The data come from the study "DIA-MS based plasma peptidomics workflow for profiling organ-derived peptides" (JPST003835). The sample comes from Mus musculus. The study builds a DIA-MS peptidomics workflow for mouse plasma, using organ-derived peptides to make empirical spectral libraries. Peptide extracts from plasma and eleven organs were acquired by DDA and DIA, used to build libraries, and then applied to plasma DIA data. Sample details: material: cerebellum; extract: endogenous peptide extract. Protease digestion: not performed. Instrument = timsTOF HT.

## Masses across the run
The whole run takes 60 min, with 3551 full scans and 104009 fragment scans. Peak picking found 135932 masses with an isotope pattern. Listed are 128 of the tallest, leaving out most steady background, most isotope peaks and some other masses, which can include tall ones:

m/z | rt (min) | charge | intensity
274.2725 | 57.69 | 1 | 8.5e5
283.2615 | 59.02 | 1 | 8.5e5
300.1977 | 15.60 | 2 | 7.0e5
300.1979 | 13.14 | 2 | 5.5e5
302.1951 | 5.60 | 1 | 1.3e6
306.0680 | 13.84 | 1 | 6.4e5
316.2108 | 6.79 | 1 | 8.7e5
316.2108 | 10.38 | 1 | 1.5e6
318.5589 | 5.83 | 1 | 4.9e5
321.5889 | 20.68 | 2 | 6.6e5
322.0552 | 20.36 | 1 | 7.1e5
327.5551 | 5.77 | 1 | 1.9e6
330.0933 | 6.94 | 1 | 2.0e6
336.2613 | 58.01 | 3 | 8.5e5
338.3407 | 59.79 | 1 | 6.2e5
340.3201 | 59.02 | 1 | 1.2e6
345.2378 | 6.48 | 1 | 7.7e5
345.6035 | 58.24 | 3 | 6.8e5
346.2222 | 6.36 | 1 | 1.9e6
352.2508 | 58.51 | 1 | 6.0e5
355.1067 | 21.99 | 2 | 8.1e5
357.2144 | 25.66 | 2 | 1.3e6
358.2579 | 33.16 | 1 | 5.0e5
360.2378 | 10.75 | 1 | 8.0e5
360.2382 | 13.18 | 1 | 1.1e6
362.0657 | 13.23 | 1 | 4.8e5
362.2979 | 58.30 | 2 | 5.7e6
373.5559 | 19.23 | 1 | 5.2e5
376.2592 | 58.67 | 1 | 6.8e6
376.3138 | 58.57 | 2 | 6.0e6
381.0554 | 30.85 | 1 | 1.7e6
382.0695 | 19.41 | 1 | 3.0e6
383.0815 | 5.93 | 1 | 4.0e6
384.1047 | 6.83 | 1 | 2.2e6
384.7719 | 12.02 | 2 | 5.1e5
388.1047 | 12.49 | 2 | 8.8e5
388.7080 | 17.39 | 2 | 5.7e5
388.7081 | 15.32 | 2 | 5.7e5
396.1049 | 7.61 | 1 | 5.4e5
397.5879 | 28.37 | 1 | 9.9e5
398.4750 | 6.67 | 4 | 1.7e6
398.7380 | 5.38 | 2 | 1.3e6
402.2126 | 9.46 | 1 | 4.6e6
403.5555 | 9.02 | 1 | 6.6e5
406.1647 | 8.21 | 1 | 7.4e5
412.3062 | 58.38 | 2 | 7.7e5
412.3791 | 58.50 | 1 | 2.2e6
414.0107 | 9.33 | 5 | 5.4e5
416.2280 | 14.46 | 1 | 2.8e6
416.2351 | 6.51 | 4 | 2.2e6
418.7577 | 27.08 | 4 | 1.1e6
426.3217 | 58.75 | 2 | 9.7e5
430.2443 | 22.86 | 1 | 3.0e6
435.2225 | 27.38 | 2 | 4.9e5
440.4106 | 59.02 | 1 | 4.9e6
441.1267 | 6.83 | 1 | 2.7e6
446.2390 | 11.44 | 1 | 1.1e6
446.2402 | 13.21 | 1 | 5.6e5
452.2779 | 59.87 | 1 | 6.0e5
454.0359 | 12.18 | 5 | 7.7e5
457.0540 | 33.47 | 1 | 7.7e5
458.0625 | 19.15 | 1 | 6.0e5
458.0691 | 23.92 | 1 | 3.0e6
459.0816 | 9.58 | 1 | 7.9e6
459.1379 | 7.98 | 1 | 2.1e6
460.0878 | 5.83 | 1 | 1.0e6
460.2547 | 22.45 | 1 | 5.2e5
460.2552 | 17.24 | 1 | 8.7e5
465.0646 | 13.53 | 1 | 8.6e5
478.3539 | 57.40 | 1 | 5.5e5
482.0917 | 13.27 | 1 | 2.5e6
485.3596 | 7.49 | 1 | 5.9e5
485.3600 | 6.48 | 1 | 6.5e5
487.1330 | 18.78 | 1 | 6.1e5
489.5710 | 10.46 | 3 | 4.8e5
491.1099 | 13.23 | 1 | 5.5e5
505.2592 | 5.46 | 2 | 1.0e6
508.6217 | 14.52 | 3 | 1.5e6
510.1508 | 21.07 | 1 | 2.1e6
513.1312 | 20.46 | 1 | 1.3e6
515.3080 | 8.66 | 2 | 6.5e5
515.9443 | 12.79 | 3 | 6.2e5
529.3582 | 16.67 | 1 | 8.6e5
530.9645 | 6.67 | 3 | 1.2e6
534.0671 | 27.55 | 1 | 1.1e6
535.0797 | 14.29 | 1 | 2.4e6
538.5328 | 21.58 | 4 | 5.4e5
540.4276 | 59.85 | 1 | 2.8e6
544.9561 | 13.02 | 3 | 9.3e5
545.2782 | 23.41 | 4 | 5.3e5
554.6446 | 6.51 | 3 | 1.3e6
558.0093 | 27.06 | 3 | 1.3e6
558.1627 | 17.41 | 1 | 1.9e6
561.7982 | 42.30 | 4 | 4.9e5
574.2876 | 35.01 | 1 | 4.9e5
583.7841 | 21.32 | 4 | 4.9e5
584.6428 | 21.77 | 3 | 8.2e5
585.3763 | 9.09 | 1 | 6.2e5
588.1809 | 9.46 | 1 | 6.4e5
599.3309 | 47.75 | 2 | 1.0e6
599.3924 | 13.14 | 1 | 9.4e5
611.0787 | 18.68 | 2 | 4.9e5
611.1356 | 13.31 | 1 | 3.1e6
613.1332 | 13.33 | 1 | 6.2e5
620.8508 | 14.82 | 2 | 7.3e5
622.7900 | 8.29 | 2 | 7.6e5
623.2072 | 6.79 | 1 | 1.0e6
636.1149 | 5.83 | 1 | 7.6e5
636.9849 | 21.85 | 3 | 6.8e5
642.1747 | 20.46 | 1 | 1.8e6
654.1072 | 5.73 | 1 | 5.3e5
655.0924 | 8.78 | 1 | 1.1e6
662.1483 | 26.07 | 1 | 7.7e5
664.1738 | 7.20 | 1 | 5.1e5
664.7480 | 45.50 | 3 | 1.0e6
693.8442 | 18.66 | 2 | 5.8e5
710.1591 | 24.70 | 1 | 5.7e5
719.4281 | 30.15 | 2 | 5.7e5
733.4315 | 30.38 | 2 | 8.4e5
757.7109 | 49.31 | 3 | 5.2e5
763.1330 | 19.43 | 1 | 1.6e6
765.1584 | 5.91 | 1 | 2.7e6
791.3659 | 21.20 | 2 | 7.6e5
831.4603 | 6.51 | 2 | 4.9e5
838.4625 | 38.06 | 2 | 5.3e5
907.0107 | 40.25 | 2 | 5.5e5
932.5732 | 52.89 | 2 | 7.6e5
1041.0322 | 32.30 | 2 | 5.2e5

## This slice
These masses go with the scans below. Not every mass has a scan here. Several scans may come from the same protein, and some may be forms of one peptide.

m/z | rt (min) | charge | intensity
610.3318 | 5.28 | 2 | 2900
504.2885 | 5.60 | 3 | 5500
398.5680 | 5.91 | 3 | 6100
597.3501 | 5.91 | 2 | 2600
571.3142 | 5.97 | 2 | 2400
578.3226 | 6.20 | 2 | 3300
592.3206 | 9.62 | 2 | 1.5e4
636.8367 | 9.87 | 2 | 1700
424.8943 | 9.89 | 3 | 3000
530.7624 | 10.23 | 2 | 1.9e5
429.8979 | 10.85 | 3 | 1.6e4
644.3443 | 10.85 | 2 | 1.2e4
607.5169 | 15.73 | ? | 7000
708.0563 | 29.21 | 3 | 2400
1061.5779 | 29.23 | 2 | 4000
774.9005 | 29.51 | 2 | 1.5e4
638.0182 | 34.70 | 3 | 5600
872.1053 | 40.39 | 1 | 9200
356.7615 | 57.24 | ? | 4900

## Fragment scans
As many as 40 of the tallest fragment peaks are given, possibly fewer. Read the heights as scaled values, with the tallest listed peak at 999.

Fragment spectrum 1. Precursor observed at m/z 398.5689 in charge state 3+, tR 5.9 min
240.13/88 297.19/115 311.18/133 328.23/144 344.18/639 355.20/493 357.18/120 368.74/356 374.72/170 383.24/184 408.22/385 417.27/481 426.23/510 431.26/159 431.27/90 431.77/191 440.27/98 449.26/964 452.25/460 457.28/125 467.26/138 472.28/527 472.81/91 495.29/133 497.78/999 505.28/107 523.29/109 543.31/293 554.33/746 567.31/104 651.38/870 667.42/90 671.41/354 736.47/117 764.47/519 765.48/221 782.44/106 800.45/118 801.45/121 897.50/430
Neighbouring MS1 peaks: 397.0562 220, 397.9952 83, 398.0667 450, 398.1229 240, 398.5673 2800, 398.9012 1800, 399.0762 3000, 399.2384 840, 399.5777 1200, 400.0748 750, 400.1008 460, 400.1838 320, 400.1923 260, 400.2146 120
Best hit: AKPPEKAKPLD, firm, 99%
Identified fragments:
m/z 344.18: y3
m/z 472.28: y4
m/z 543.31: y5
m/z 671.41: y6
m/z 800.45: y7
m/z 897.50: y8
m/z 449.26: y8^2
m/z 497.78: y9^2
m/z 297.19: b3
m/z 523.29: b5
m/z 651.38: b6
m/z 782.44: y7-H2O
m/z 505.28: b5-H2O
m/z 495.29: a5
m/z 328.23: KAK internal
m/z 355.20: PEK internal
m/z 426.23: PEKA internal
m/z 452.25: KPPE internal
m/z 457.28: EKAK internal
m/z 554.33: PEKAK internal

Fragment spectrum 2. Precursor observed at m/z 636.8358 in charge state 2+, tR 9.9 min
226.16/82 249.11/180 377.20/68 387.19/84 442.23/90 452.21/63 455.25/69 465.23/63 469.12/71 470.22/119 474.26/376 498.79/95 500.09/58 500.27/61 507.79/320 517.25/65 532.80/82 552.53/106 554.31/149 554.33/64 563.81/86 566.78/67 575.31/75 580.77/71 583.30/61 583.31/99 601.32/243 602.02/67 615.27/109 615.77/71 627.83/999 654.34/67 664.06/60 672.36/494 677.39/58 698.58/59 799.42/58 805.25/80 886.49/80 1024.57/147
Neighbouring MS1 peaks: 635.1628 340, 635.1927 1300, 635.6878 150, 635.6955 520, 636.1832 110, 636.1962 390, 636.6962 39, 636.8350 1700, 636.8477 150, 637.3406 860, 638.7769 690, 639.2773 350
Best hit: EEKTLPTPKTE, firm, 99%
Identified fragments:
m/z 249.11: y2
m/z 377.20: y3
m/z 474.26: y4
m/z 575.31: y5
m/z 672.36: y6
m/z 886.49: y8
m/z 507.79: y9^2
m/z 387.19: b3
m/z 601.32: b5
m/z 799.42: b7
m/z 1024.57: b9
m/z 654.34: y6-H2O
m/z 498.79: y9-H2O^2
m/z 470.22: b4-H2O
m/z 583.31: b5-H2O
m/z 554.31: b10-H2O^2
m/z 627.83: p-H2O^2

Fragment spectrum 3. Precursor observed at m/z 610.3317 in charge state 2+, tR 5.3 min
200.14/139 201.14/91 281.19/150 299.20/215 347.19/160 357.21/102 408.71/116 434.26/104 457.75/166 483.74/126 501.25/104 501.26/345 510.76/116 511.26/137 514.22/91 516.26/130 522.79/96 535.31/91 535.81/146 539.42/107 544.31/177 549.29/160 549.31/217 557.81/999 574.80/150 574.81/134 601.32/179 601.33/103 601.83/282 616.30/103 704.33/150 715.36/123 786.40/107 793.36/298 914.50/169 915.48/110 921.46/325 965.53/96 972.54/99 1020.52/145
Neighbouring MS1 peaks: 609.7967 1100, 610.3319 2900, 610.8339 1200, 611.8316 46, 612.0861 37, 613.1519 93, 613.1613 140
Best hit: AKVKEDDKSLS, firm, 99%
Identified fragments:
m/z 434.26: y4
m/z 549.29: y5
m/z 793.36: y7
m/z 921.46: y8
m/z 1020.52: y9
m/z 510.76: y9^2
m/z 574.81: y10^2
m/z 200.14: b2
m/z 299.20: b3
m/z 786.40: b7
m/z 914.50: b8
m/z 457.75: b8^2
m/z 501.26: b9^2
m/z 557.81: b10^2
m/z 281.19: b3-H2O
m/z 601.32: p-H2O^2

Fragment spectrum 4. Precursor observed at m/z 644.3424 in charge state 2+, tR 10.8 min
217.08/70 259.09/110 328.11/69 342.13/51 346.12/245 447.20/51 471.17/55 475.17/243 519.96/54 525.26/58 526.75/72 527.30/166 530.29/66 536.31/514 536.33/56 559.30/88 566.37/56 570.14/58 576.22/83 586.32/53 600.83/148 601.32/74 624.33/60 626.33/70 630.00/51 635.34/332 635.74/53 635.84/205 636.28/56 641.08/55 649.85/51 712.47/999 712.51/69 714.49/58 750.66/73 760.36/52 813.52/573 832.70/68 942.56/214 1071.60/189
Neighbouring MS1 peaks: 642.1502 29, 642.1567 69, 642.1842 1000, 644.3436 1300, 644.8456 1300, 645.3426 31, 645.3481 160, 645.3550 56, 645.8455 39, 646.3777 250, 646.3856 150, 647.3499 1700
Best hit: SEEETPAKLGVK, good, 90%
Identified fragments:
m/z 712.47: y7
m/z 813.52: y8
m/z 942.56: y9
m/z 1071.60: y10
m/z 536.31: y10^2
m/z 600.83: y11^2
m/z 217.08: b2
m/z 346.12: b3
m/z 475.17: b4
m/z 576.22: b5
m/z 527.30: y10-H2O^2
m/z 328.11: b3-H2O
m/z 635.34: p-H2O^2
m/z 635.84: p-NH3^2
m/z 259.09: EE internal
m/z 566.37: PAKLGV internal

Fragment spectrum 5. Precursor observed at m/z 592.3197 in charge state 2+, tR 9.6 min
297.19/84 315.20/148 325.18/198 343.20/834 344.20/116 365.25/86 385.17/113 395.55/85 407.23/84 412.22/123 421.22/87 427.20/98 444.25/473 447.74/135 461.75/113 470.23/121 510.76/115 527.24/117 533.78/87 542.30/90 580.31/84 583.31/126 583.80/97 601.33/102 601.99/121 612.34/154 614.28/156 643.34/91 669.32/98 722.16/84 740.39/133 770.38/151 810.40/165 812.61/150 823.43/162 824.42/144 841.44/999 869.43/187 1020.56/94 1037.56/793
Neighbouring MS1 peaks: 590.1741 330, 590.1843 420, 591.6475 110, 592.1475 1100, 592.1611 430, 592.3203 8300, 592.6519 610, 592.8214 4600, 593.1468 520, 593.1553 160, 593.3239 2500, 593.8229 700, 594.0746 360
Best hit: VKSPEAQTPVQ, firm, 99%
Identified fragments:
m/z 343.20: y3
m/z 444.25: y4
m/z 643.34: y6
m/z 869.43: y8
m/z 315.20: b3
m/z 612.34: b6
m/z 740.39: b7
m/z 841.44: b8
m/z 421.22: b8^2
m/z 1037.56: b10
m/z 533.78: y10-H2O^2
m/z 297.19: b3-H2O
m/z 823.43: b8-H2O
m/z 824.42: b8-NH3
m/z 412.22: b8-H2O^2
m/z 510.76: b10-NH3^2
m/z 583.31: p-H2O^2
m/z 583.80: p-NH3^2
m/z 385.17: SPEA internal

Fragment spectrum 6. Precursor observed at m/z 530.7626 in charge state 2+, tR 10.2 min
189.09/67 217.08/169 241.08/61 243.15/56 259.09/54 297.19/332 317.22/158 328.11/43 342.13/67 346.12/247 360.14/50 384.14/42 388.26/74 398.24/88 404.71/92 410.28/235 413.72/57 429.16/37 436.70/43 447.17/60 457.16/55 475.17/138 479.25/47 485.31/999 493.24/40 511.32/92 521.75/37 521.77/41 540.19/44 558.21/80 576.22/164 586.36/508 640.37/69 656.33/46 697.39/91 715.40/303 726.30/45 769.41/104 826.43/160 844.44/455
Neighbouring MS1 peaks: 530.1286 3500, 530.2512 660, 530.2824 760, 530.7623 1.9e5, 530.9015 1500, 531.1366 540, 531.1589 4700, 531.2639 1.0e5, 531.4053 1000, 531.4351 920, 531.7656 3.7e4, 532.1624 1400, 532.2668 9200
Relative to scan 4, the neutral mass is about 227.16 Da lighter. The peaks in common include that scan's b2, b3, b4 and b5. Shifted by that mass: that scan's y7 to 485.31 (y5 here), y8 to 586.36 (y6 here), y9 to 715.40 (y7 here), y10 to 844.44 (y8 here).
Best hit: SEEETPAKLG, firm, 99%
Identified fragments:
m/z 317.22: y3
m/z 388.26: y4
m/z 485.31: y5
m/z 243.15: y5^2
m/z 586.36: y6
m/z 715.40: y7
m/z 844.44: y8
m/z 217.08: b2
m/z 346.12: b3
m/z 475.17: b4
m/z 576.22: b5
m/z 436.70: b8^2
m/z 493.24: b9^2
m/z 697.39: y7-H2O
m/z 826.43: y8-H2O
m/z 413.72: y8-H2O^2
m/z 328.11: b3-H2O
m/z 457.16: b4-H2O
m/z 558.21: b5-H2O
m/z 726.30: b7-H2O
m/z 189.09: a2
m/z 447.17: a4
m/z 521.75: p-H2O^2
m/z 297.19: PAK internal
m/z 342.13: EET-H2O internal
m/z 360.14: EET internal
m/z 398.24: TPAK internal
m/z 410.28: PAKL internal

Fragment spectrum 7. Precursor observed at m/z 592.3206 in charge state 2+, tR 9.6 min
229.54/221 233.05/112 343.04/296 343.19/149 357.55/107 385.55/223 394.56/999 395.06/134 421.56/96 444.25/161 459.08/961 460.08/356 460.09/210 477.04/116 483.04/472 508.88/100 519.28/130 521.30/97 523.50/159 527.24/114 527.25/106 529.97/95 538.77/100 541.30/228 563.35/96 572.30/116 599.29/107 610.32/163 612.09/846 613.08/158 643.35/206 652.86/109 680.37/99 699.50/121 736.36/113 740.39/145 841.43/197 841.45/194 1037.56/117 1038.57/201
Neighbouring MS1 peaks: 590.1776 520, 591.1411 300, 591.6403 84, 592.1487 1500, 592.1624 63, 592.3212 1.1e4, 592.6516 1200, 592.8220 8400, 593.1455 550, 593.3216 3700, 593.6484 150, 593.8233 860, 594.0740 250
Same precursor as scan 5 and at about the same time. Shared peaks include that scan's b7, b8, b10, y3, y4 and y6.
Best hit: VKSPEAQTPVQ, firm, 99%
Identified fragments:
m/z 343.19: y3
m/z 444.25: y4
m/z 572.30: y5
m/z 643.35: y6
m/z 541.30: b5
m/z 740.39: b7
m/z 841.43: b8
m/z 1037.56: b10
m/z 519.28: b10^2

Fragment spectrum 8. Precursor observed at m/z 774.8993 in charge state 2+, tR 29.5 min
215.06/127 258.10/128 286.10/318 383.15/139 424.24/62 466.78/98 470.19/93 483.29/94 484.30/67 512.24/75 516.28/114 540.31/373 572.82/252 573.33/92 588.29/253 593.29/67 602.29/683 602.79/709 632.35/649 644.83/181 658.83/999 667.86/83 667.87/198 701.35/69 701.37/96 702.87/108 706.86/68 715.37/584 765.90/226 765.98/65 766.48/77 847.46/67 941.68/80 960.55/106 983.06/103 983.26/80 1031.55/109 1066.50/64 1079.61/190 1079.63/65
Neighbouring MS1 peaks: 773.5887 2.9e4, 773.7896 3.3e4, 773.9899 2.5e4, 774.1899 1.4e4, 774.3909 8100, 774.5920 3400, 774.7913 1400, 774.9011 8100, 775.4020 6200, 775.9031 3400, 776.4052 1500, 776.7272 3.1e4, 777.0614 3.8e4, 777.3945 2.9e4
Best hit: [+42.0106]-GDAPSPEEKLHLIT, firm, 99%
Identified fragments:
m/z 483.29: y4
m/z 1079.61: y9
m/z 540.31: y9^2
m/z 632.35: y11^2
m/z 667.87: y12^2
m/z 215.06: b2
m/z 286.10: b3
m/z 383.15: b4
m/z 470.19: b5
m/z 1066.50: b10
m/z 602.29: b11^2
m/z 658.83: b12^2
m/z 715.37: b13^2
m/z 593.29: b11-H2O^2
m/z 706.86: b13-NH3^2
m/z 258.10: a3
m/z 765.90: p-H2O^2
m/z 602.79: b11^2 13C

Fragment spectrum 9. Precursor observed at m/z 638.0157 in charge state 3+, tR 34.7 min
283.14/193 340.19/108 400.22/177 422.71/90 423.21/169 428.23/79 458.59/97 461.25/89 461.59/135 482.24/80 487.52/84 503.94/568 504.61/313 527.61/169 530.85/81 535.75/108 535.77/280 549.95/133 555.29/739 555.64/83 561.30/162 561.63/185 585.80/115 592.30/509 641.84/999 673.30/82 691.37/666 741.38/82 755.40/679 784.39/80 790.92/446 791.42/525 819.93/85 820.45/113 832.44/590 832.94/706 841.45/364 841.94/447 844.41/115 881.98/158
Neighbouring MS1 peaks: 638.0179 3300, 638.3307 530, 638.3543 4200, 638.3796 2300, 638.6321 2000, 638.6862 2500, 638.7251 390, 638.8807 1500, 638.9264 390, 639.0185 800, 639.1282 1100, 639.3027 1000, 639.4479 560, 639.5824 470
Best hit: SKRDIEDPEIVVQATVL, firm, 99%
Identified fragments:
m/z 844.41: b7
m/z 422.71: b7^2
m/z 535.75: b9^2
m/z 592.30: b10^2
m/z 641.84: b11^2
m/z 691.37: b12^2
m/z 755.40: b13^2
m/z 790.92: b14^2
m/z 841.45: b15^2
m/z 832.44: b15-H2O^2
m/z 832.94: b15-NH3^2
m/z 881.98: b16-H2O^2
m/z 340.19: PEI internal
m/z 400.22: VQAT internal
m/z 791.42: b14^2 13C
m/z 841.94: b15^2 13C

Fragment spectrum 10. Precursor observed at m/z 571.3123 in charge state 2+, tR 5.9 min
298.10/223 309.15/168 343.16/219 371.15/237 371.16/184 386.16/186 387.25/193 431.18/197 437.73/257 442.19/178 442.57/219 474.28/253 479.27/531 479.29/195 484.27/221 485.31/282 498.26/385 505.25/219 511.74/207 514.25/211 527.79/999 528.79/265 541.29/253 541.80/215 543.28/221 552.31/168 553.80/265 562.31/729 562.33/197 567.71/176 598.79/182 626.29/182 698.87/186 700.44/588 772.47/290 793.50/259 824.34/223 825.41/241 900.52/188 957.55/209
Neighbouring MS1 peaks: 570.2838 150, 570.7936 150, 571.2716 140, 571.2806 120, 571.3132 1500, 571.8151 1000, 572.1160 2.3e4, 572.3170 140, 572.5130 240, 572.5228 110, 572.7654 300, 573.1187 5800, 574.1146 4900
Best hit: SPGEAKSPAAVK, firm, 99%
Identified fragments:
m/z 485.31: y5
m/z 700.44: y7
m/z 900.52: y9
m/z 957.55: y10
m/z 479.27: y10^2
m/z 527.79: y11^2
m/z 371.16: b4
m/z 442.19: b5
m/z 825.41: b9
m/z 498.26: b11^2
m/z 343.16: a4
m/z 562.31: p-H2O^2

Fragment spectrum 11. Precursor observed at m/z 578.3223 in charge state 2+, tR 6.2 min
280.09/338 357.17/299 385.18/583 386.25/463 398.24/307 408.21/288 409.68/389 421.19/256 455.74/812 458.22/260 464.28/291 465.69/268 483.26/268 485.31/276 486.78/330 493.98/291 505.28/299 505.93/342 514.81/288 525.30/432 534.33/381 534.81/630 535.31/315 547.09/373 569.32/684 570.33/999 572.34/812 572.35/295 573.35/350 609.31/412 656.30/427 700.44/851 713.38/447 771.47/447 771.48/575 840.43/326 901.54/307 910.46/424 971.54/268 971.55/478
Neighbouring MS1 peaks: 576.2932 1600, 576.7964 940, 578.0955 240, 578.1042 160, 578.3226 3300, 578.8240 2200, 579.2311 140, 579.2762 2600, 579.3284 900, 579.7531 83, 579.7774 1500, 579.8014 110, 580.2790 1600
Best hit: SPAEAKSPAAVK, firm, 99%
Identified fragments:
m/z 485.31: y5
m/z 572.34: y6
m/z 700.44: y7
m/z 771.47: y8
m/z 971.55: y10
m/z 534.81: y11^2
m/z 385.18: b4
m/z 910.46: b10
m/z 455.74: b10^2
m/z 505.28: b11^2
m/z 569.32: p-H2O^2

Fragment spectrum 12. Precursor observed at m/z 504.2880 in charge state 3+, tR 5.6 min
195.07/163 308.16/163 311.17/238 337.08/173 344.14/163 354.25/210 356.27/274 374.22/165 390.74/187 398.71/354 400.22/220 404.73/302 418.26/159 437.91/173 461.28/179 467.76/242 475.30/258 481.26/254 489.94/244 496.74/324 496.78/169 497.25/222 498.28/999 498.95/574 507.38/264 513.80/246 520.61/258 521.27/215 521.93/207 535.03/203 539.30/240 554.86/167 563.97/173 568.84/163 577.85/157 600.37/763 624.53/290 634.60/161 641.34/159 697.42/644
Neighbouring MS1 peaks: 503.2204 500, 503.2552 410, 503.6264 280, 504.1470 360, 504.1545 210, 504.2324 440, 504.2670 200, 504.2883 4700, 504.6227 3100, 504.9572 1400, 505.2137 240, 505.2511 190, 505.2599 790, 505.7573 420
Best hit: EEVKAKEPPKKVE, tentative, 60%
Identified fragments:
m/z 600.37: y5
m/z 697.42: y6
m/z 418.26: y11^3
m/z 404.73: y7-H2O^2
m/z 568.84: y10-NH3^2
m/z 398.71: b7-H2O^2
m/z 498.28: p-H2O^3
m/z 354.25: PKK internal
m/z 356.27: KKV internal

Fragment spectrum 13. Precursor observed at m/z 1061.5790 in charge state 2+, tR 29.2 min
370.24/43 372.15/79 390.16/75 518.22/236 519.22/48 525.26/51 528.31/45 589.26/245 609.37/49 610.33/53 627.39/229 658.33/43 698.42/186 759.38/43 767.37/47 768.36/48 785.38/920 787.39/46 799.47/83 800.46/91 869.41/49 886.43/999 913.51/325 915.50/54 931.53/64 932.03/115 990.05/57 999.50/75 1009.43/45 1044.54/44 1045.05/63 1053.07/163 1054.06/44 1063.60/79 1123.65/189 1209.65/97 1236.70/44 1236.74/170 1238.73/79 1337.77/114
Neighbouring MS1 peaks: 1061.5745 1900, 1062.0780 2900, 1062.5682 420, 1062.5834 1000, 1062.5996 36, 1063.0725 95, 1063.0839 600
Best hit: KIQASVATNPIITPVAQENQ, firm, 99%
Identified fragments:
m/z 390.16: y3
m/z 518.22: y4
m/z 589.26: y5
m/z 785.38: y7
m/z 886.43: y8
m/z 999.50: y9
m/z 1209.65: y11
m/z 370.24: b3
m/z 528.31: b5
m/z 627.39: b6
m/z 698.42: b7
m/z 799.47: b8
m/z 913.51: b9
m/z 1123.65: b11
m/z 1236.74: b12
m/z 1337.77: b13
m/z 931.53: b18^2
m/z 372.15: y3-H2O
m/z 767.37: y7-H2O
m/z 768.36: y7-NH3
m/z 869.41: y8-NH3
m/z 609.37: b6-H2O
m/z 1053.07: p-NH3^2
m/z 525.26: PVAQE internal
m/z 932.03: b18^2 13C

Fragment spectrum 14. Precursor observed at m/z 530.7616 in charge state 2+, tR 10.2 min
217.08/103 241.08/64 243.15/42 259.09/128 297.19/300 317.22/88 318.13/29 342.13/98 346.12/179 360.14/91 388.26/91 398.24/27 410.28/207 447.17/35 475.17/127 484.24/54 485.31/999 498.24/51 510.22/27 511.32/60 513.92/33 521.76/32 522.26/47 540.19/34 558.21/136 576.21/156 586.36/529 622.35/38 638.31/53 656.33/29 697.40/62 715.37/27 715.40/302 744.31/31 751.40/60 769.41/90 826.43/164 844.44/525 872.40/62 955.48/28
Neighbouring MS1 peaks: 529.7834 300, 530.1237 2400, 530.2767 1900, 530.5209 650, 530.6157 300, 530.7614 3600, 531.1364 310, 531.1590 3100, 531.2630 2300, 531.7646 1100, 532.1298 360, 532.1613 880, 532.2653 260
Same precursor as scan 6 and at about the same time. The peaks in common include scan 6's b4, b5, y3, y4, y5, y6, y7 and y8.
Best hit: SEEETPAKLG, firm, 99%
Identified fragments:
m/z 317.22: y3
m/z 388.26: y4
m/z 485.31: y5
m/z 586.36: y6
m/z 715.40: y7
m/z 844.44: y8
m/z 217.08: b2
m/z 346.12: b3
m/z 475.17: b4
m/z 576.21: b5
m/z 744.31: b7
m/z 872.40: b8
m/z 697.40: y7-H2O
m/z 826.43: y8-H2O
m/z 955.48: y9-H2O
m/z 558.21: b5-H2O
m/z 484.24: b9-H2O^2
m/z 318.13: a3
m/z 447.17: a4
m/z 521.76: p-H2O^2
m/z 297.19: PAK internal
m/z 342.13: EET-H2O internal
m/z 360.14: EET internal
m/z 398.24: TPAK internal
m/z 410.28: PAKL internal

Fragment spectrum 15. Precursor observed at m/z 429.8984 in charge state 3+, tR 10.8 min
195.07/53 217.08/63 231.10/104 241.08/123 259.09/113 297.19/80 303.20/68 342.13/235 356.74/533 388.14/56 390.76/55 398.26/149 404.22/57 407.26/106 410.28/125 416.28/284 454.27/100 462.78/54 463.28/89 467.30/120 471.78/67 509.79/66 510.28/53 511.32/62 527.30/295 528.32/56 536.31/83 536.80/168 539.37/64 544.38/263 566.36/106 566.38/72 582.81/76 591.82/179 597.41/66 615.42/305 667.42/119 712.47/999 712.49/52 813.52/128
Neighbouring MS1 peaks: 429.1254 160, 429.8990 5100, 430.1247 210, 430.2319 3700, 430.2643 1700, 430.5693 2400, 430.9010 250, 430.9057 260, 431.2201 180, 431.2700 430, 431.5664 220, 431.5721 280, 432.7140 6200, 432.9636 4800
The same neutral mass as scan 4, in a different charge state and at about the same time. Shared peaks include that scan's b2, y7, y8 and y10^2.
Best hit: SEEETPAKLGVK, firm, 99%
Identified fragments:
m/z 303.20: y3
m/z 416.28: y4
m/z 544.38: y5
m/z 615.42: y6
m/z 712.47: y7
m/z 356.74: y7^2
m/z 813.52: y8
m/z 407.26: y8^2
m/z 471.78: y9^2
m/z 536.31: y10^2
m/z 217.08: b2
m/z 398.26: y8-H2O^2
m/z 462.78: y9-H2O^2
m/z 527.30: y10-H2O^2
m/z 591.82: y11-H2O^2
m/z 231.10: ET internal
m/z 388.14: EEE internal
m/z 410.28: PAKL internal
m/z 467.30: PAKLG internal
m/z 566.36: PAKLGV internal

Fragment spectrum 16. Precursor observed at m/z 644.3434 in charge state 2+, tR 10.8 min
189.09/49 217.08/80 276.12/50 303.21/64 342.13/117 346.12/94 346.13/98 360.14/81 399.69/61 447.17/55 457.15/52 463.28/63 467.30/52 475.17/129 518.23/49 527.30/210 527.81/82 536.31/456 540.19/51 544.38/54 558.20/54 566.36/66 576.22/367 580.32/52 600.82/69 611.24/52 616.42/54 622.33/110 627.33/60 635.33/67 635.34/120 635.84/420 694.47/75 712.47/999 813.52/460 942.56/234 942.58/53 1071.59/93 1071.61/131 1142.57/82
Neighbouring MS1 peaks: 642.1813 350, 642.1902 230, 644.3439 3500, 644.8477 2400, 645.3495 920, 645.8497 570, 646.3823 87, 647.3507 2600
Same neutral mass as scan 15, in a different charge state and at about the same time. The peaks in common include that scan's b2, y3, y5, y7, y8 and y10^2.
Best hit: SEEETPAKLGVK, firm, 99%
Identified fragments:
m/z 303.21: y3
m/z 544.38: y5
m/z 712.47: y7
m/z 813.52: y8
m/z 942.56: y9
m/z 1071.61: y10
m/z 536.31: y10^2
m/z 600.82: y11^2
m/z 217.08: b2
m/z 346.12: b3
m/z 475.17: b4
m/z 576.22: b5
m/z 463.28: y9-NH3^2
m/z 527.30: y10-H2O^2
m/z 457.15: b4-H2O
m/z 558.20: b5-H2O
m/z 189.09: a2
m/z 447.17: a4
m/z 635.33: p-H2O^2
m/z 635.84: p-NH3^2
m/z 467.30: PAKLG internal
m/z 566.36: PAKLGV internal

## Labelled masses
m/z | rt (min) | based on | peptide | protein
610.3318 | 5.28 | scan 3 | AKVKEDDKSLS | Nefh
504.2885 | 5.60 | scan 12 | EEVKAKEPPKKVE (uncertain) | Nefh, if the peptide is right
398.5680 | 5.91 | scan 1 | AKPPEKAKPLD | Nefh
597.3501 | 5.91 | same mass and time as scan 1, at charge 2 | AKPPEKAKPLD | Nefh
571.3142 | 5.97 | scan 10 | SPGEAKSPAAVK | Nefh
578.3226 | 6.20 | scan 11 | SPAEAKSPAAVK | Nefh
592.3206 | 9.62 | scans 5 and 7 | VKSPEAQTPVQ | Nefh
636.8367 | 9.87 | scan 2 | EEKTLPTPKTE | Nefh
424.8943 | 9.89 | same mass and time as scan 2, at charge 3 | EEKTLPTPKTE | Nefh
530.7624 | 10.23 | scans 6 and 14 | SEEETPAKLG | Nefh
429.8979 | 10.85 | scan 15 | SEEETPAKLGVK | Nefh
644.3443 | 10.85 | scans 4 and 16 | SEEETPAKLGVK | Nefh
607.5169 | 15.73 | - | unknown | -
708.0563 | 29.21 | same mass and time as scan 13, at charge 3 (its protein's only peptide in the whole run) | KIQASVATNPIITPVAQENQ | Apoe (rests on one peptide)
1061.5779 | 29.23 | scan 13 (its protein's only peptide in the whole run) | KIQASVATNPIITPVAQENQ | Apoe (rests on one peptide)
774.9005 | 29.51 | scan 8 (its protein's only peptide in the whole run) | [+42.0106]-GDAPSPEEKLHLIT | Yars1 (rests on one peptide)
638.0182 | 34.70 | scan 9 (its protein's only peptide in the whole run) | SKRDIEDPEIVVQATVL | Pdxk (rests on one peptide)
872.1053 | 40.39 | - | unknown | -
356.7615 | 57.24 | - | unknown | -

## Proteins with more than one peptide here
- Scans 1, 2, 3, 4, 5, 6, 7, 10, 11, 14, 15 and 16: 8 peptides of Neurofilament heavy polypeptide (Nefh, P19246). These scans cover residues 715-738, 821-842, 905-915, 965-976 and 1042-1052 of its 1090 residues. Scan 12 may belong here too.